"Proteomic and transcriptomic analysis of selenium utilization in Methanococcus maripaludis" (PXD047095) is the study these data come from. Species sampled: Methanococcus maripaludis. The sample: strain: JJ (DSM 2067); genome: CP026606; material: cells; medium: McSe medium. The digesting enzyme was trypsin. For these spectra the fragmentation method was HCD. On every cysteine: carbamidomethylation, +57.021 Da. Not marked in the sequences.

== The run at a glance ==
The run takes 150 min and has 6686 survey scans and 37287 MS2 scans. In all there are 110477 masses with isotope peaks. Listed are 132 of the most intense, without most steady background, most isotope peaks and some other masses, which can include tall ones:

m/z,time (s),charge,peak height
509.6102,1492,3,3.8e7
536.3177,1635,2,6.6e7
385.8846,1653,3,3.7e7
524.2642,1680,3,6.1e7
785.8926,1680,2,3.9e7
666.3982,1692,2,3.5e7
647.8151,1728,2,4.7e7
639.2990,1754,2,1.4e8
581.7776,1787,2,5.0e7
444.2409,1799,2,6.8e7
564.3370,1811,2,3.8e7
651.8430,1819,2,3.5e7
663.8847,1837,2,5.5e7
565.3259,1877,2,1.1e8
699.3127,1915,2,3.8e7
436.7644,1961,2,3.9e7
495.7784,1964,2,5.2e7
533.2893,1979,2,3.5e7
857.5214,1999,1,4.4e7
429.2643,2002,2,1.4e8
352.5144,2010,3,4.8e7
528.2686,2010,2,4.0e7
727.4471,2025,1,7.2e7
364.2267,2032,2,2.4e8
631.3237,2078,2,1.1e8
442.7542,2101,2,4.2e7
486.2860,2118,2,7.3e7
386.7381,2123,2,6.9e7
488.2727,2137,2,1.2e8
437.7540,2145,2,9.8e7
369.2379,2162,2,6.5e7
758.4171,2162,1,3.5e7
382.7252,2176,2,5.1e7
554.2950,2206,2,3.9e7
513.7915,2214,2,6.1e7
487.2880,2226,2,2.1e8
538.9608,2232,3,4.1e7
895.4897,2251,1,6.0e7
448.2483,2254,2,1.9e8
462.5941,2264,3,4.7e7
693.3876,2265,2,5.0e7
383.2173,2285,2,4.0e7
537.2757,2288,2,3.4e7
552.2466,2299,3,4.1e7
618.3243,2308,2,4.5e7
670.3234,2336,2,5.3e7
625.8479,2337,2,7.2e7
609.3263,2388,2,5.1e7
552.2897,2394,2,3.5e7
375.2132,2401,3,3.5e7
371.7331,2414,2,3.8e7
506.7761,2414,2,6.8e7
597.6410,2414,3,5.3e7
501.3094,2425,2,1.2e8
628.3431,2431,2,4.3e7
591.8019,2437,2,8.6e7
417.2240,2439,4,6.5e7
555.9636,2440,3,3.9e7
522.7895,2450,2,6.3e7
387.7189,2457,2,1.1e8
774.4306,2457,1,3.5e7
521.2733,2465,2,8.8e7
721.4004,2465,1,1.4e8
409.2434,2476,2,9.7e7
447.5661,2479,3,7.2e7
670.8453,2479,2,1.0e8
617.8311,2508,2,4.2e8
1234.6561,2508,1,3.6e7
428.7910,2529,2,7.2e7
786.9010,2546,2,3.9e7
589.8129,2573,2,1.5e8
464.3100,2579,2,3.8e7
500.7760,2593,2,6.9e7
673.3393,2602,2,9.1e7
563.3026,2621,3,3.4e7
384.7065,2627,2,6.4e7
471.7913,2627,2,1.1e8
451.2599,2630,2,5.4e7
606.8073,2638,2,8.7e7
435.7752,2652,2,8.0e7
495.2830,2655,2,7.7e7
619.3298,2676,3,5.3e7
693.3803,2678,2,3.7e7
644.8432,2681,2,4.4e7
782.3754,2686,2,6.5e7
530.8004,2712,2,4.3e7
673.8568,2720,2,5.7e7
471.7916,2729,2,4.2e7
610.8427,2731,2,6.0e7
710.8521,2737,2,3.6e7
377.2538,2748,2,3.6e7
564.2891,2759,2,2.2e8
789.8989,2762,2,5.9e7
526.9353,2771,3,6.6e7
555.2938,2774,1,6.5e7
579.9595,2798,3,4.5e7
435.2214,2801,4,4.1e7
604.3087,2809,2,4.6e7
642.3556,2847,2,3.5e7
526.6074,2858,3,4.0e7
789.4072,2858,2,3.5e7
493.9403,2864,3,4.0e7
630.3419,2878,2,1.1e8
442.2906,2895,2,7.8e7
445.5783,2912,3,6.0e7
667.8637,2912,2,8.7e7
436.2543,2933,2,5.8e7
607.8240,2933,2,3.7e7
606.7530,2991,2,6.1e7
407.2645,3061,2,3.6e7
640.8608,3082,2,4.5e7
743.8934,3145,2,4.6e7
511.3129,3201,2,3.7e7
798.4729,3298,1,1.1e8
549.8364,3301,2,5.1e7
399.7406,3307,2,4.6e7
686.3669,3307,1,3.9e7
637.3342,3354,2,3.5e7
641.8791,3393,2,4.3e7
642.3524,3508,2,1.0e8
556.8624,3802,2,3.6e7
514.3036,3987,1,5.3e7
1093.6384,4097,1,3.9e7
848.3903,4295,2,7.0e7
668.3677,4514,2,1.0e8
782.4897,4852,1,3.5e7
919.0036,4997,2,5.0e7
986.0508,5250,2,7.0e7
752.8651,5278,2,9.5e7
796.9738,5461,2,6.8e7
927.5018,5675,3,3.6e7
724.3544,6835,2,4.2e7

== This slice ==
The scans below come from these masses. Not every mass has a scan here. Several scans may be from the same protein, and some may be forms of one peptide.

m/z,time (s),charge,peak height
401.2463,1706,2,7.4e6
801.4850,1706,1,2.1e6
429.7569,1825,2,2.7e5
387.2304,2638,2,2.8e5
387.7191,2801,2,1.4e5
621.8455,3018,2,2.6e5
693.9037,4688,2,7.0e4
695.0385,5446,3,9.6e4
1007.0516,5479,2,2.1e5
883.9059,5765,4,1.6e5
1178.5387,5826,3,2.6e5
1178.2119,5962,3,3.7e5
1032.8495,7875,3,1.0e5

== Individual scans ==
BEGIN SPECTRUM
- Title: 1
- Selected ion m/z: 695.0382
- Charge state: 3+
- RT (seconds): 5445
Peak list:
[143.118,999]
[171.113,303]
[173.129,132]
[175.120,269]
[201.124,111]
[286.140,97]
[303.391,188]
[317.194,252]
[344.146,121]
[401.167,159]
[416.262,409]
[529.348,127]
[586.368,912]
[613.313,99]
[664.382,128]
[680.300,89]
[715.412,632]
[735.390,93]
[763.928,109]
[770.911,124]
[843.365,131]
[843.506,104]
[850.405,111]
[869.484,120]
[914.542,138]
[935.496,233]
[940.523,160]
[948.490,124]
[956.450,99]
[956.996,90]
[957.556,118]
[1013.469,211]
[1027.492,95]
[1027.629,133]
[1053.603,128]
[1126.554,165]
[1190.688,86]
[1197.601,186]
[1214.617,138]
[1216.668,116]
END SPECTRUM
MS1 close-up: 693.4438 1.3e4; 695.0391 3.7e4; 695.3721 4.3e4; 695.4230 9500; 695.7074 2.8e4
Peptide: GIDDLAQHYLAK[+43.0058]EGIVAAR
Confidence: uncertain
Alternative assignments: none in contention
Protein: Thermosome subunit (groL, A0A2L1CBG1), if the peptide is right
Annotated peaks: 175.12 y_1 +R, 317.19 y_3 +AA, 416.26 y_4 +V, 529.35 y_5 +I, 586.37 y_6 +G, 715.41 y_7 +E, 957.56 y_9 +AK[+43.0058], 957.00 y_17²⁺, 171.11 b_2 +GI, 286.14 b_3 +D, 401.17 b_4 +D, 850.41 b_8, 1013.47 b_9 +Y, 1126.55 b_10 +L, 1197.60 b_11 +A, 869.48 y_8-NH3, 940.52 y_9-NH3, 1053.60 y_10-NH3, 1216.67 y_11-NH3, 948.49 y_17-NH3²⁺, 143.12 a_2, 344.15 int. IDD

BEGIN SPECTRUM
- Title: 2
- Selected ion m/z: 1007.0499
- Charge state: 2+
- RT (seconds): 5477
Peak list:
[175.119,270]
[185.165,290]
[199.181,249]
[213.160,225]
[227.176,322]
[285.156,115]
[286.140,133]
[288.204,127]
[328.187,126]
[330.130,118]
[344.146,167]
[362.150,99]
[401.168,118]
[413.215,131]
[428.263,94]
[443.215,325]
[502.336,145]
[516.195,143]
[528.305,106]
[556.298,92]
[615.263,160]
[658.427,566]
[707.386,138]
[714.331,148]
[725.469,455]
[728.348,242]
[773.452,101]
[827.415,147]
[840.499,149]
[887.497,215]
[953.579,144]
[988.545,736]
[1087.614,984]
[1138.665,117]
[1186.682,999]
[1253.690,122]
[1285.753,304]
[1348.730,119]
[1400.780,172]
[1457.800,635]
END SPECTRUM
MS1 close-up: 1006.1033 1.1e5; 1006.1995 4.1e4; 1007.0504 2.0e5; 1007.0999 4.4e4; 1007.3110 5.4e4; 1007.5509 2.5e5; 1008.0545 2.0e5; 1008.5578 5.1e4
Peptide: LVDDLGDVVVTNDGVTILR
Confidence: secure
Alternative assignments: none in contention
Protein: Thermosome subunit (groL, A0A2L1CBG1)
Annotated peaks: 175.12 y_1 +R, 288.20 y_2 +L, 502.34 y_4 +TI, 658.43 y_6 +GV, 773.45 y_7 +D, 887.50 y_8 +N, 988.55 y_9 +T, 1087.61 y_10 +V, 1186.68 y_11 +V, 1285.75 y_12 +V, 1400.78 y_13 +D, 1457.80 y_14 +G, 213.16 b_2 +LV, 328.19 b_3 +D, 443.22 b_4 +D, 556.30 b_5 +L, 728.35 b_7 +GD, 827.42 b_8 +V, 185.17 a_2, 528.31 a_5, 199.18 int. IL-CO, 227.18 int. IL, 286.14 int. DLG, 330.13 int. VDD, 344.15 int. DDL, 401.17 int. DDLG

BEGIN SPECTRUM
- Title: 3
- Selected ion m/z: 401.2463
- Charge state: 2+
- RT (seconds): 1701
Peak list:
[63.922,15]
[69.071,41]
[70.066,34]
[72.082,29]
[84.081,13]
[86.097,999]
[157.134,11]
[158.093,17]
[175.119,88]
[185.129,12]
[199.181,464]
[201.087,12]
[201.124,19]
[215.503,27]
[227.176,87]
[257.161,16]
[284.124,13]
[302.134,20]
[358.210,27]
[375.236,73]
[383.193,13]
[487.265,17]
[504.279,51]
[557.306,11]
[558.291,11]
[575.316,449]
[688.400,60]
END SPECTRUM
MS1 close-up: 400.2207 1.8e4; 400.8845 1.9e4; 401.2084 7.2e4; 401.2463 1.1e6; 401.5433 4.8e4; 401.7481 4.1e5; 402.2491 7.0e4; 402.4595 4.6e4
Peptide: IIAETVR
Confidence: secure
Alternative assignments: none in contention
Protein: Thermosome subunit (groL, A0A2L1CBG1)
Annotated peaks: 175.12 y_1 +R, 375.24 y_3 +TV, 504.28 y_4 +E, 575.32 y_5 +A, 688.40 y_6 +I, 227.18 b_2 +II, 158.09 y_1-NH3, 257.16 y_2-NH3, 358.21 y_3-NH3, 557.31 y_5-H2O, 558.29 y_5-NH3, 199.18 a_2, 157.13 int. IA-CO, 185.13 int. IA, 201.09 int. AE, 201.12 int. TV, 284.12 int. AET-H2O, 302.13 int. AET, 72.08 imm. V, 86.10 imm. L/I

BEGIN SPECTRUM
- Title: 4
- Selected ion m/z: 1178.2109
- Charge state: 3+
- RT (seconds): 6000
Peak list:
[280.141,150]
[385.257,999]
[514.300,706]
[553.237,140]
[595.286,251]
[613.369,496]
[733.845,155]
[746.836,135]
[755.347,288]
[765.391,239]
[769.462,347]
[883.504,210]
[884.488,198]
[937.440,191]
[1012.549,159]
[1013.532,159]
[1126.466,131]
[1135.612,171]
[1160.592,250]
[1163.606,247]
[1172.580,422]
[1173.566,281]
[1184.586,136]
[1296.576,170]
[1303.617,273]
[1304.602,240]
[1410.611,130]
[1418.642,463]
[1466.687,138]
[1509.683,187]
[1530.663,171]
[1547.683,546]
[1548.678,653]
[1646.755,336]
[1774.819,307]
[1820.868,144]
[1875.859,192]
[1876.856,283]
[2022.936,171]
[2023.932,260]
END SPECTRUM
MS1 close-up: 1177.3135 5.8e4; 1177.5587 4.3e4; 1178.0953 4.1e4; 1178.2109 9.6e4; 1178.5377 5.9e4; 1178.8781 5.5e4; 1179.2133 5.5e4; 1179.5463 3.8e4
Peptide: AAHASN[+0.9840]GNKCAGLNVFTGEVEDMCDNGVVEPLR
Confidence: favoured
Alternative assignments: none in contention
Protein: a variant or close relative of Thermosome subunit (groL, A0A2L1CBG1), if the peptide is right
Annotated peaks: 385.26 y_3 +PLR, 514.30 y_4 +E, 613.37 y_5 +V, 769.46 y_7 +GV, 883.50 y_8 +N, 280.14 b_3 +AAH, 553.24 b_6 +ASN[+0.9840], 1466.69 b_15, 733.85 b_15²⁺

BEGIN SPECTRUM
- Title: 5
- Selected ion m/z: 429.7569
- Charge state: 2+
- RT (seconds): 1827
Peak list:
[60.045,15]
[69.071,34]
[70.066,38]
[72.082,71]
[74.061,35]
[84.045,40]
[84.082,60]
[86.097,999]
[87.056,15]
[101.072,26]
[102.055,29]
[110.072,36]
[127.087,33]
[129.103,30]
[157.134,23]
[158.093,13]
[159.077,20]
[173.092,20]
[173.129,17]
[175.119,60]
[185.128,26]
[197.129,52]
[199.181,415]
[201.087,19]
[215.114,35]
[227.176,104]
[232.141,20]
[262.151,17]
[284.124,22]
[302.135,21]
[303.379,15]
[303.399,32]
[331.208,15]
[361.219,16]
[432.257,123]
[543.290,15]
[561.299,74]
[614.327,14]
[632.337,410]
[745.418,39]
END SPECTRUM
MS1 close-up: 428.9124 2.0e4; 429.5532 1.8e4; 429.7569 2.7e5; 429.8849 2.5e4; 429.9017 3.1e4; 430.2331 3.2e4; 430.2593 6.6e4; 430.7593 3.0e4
Peptide: unidentified

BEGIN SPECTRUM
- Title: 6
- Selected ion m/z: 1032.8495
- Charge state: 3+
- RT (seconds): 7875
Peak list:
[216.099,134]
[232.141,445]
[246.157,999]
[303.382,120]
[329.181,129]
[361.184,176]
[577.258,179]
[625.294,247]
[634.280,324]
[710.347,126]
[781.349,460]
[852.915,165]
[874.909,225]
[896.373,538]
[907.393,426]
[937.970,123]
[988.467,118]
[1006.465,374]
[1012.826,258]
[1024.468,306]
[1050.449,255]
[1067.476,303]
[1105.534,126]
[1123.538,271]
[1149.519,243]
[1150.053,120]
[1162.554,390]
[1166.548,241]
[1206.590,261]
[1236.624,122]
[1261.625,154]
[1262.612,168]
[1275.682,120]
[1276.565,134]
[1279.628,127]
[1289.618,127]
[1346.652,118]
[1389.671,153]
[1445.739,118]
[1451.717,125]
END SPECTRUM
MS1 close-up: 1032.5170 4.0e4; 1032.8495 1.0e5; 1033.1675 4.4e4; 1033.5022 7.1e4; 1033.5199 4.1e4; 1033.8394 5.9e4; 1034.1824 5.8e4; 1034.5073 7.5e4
Peptide: no reliable match

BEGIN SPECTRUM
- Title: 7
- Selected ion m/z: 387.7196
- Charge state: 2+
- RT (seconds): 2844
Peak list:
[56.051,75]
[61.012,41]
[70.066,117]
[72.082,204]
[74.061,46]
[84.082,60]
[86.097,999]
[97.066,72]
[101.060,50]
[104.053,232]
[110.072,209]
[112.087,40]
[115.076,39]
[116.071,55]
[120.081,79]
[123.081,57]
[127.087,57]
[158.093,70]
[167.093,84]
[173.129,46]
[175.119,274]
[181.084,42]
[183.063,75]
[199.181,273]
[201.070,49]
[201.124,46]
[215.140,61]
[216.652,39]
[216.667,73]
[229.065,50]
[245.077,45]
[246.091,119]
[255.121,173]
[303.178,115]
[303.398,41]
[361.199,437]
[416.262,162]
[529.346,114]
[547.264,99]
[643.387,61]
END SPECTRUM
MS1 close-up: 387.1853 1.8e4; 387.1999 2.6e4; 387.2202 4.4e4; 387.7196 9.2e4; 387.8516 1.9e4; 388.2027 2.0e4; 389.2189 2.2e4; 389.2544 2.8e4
Peptide: MNILAGR
Confidence: secure
Alternative assignments: none in contention
Protein: Thermosome subunit (groL, A0A2L1CBG1)
Annotated peaks: 175.12 y_1 +R, 303.18 y_3 +AG, 416.26 y_4 +L, 529.35 y_5 +I, 643.39 y_6 +N, 246.09 b_2 +MN, 158.09 y_1-NH3, 229.07 b_2-NH3, 86.10 imm. L/I, 104.05 imm. M, 112.09 imm. R-NH3

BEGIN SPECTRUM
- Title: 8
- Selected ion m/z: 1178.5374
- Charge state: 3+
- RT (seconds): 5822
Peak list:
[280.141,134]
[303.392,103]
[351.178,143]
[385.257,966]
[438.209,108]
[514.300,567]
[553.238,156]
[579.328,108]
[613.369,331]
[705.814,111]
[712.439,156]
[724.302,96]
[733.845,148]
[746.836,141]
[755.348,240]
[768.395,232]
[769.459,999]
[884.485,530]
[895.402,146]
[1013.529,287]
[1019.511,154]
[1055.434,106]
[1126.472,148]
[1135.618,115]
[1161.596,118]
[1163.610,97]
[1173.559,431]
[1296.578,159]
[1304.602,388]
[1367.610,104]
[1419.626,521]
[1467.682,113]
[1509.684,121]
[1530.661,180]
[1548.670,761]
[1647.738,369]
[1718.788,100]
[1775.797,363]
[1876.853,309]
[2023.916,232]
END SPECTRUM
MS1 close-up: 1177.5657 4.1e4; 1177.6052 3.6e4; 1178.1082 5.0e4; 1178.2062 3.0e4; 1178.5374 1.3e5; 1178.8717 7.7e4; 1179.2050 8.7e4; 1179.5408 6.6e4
Peptide: AAHASN[+0.9840]GNKCAGLNVFTGEVEDMCDN[+0.9840]GVVEPLR
Confidence: probable
Alternative assignments: none in contention
Protein: a variant or close relative of Thermosome subunit (groL, A0A2L1CBG1)
Annotated peaks: 385.26 y_3 +PLR, 514.30 y_4 +E, 613.37 y_5 +V, 712.44 y_6 +V, 769.46 y_7 +G, 884.49 y_8 +N[+0.9840], 280.14 b_3 +AAH, 351.18 b_4 +A, 438.21 b_5 +S, 553.24 b_6 +N[+0.9840], 724.30 b_8 +GN, 1367.61 b_14, 733.85 b_15²⁺ +V

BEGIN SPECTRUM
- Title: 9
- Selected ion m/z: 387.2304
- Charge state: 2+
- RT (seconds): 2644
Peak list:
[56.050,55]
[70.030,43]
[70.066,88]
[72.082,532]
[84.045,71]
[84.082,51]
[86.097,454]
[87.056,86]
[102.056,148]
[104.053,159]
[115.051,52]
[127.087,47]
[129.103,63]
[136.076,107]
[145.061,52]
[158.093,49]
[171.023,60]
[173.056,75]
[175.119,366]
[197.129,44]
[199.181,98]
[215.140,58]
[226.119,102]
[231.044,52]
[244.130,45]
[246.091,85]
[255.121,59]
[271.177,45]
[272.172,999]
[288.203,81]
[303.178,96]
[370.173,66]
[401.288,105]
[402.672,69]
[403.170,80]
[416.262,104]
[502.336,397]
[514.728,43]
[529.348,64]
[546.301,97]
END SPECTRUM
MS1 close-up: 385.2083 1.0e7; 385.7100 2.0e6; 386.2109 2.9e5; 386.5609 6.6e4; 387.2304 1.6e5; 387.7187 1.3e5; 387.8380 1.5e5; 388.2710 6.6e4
Compared with scan 2, this peptide measures about 1239.64 Da lighter. The peaks in common include scan 2's y_1, y_2 and y_4.
Peptide: DGVTILR
Confidence: probable
Alternative assignments: none in contention
Protein: Thermosome subunit (groL, A0A2L1CBG1)
Annotated peaks: 175.12 y_1 +R, 288.20 y_2 +L, 401.29 y_3 +I, 502.34 y_4 +T, 173.06 b_2 +DG, 158.09 y_1-NH3, 271.18 y_2-NH3, 145.06 a_2, 244.13 a_3, 197.13 int. TI-H2O, 215.14 int. TI, 72.08 imm. V, 86.10 imm. L/I

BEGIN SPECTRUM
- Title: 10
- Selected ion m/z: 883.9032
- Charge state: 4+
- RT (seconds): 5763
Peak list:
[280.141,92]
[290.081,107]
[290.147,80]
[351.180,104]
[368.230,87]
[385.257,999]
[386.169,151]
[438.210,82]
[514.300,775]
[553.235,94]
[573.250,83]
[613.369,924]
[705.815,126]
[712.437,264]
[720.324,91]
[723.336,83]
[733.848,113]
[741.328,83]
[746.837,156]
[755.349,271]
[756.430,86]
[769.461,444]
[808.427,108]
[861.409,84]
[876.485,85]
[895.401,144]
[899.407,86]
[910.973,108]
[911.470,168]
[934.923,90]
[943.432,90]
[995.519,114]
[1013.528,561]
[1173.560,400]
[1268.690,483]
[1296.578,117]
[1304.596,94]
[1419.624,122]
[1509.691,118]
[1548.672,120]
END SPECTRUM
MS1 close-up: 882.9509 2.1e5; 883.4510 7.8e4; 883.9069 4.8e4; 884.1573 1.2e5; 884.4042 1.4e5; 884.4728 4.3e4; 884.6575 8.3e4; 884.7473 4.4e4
Against scan 8, this peptide measures about 1.01 Da lighter. The peaks in common include that scan's b_5, b_6, b_15²⁺, y_3, y_4, y_5, y_6 and y_7.
Peptide: AAHASN[+0.9840]GNKCAGLNVFTGEVEDMCDNGVVEPLR
Confidence: favoured
Alternative assignments: none in contention
Protein: a variant or close relative of Thermosome subunit (groL, A0A2L1CBG1), if the peptide is right
Annotated peaks: 385.26 y_3 +PLR, 514.30 y_4 +E, 613.37 y_5 +V, 712.44 y_6 +V, 769.46 y_7 +G, 280.14 b_3 +AAH, 351.18 b_4 +A, 438.21 b_5 +S, 553.24 b_6 +N[+0.9840], 733.85 b_15²⁺, 368.23 y_3-NH3, 386.17 int. DNGV

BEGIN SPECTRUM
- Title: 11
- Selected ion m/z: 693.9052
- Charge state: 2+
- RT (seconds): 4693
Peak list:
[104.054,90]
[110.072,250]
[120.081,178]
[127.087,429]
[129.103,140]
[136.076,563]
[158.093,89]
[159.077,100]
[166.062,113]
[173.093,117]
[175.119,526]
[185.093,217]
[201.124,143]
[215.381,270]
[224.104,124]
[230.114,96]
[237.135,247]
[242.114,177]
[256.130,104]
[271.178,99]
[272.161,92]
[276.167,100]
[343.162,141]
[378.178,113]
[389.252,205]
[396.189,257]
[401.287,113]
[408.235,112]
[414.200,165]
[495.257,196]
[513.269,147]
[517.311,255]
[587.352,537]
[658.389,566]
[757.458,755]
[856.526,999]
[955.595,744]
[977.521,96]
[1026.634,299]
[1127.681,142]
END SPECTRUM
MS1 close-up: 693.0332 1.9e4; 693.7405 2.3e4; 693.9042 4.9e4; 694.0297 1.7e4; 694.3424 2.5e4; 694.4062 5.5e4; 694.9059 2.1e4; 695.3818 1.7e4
Peptide: GTTTAVVVAGELLR
Confidence: secure
Alternative assignments: none in contention
Protein: Thermosome subunit (groL, A0A2L1CBG1)
Annotated peaks: 175.12 y_1 +R, 401.29 y_3 +LL, 587.35 y_5 +GE, 658.39 y_6 +A, 757.46 y_7 +V, 856.53 y_8 +V, 955.60 y_9 +V, 1026.63 y_10 +A, 1127.68 y_11 +T, 159.08 b_2 +GT, 158.09 y_1-NH3, 271.18 y_2-NH3, 242.11 b_3-H2O, 343.16 b_4-H2O, 414.20 b_5-H2O, 513.27 b_6-H2O, 173.09 int. TA, 272.16 int. TAV

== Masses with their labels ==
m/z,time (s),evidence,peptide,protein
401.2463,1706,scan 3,IIAETVR,groL
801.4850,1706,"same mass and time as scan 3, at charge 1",IIAETVR,groL
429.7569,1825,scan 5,unassigned,-
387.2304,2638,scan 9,DGVTILR,groL
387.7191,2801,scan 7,MNILAGR,groL
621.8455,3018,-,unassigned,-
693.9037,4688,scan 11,GTTTAVVVAGELLR,groL
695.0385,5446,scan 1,GIDDLAQHYLAK[+43.0058]EGIVAAR (uncertain),"groL, if the peptide is right"
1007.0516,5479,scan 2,LVDDLGDVVVTNDGVTILR,groL
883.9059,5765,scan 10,AAHASN[+0.9840]GNKCAGLNVFTGEVEDMCDNGVVEPLR (uncertain),"a variant or close relative of groL, if the peptide is right"
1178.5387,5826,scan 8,AAHASN[+0.9840]GNKCAGLNVFTGEVEDMCDN[+0.9840]GVVEPLR,a variant or close relative of groL
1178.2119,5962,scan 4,AAHASN[+0.9840]GNKCAGLNVFTGEVEDMCDNGVVEPLR (uncertain),"a variant or close relative of groL, if the peptide is right"
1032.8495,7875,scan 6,unassigned,-

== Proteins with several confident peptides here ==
- Scans 2, 3, 7, 8, 9 and 11: 6 peptides of Thermosome subunit (groL, A0A2L1CBG1) or of its close relatives. Scans 1, 4 and 10 may belong here too.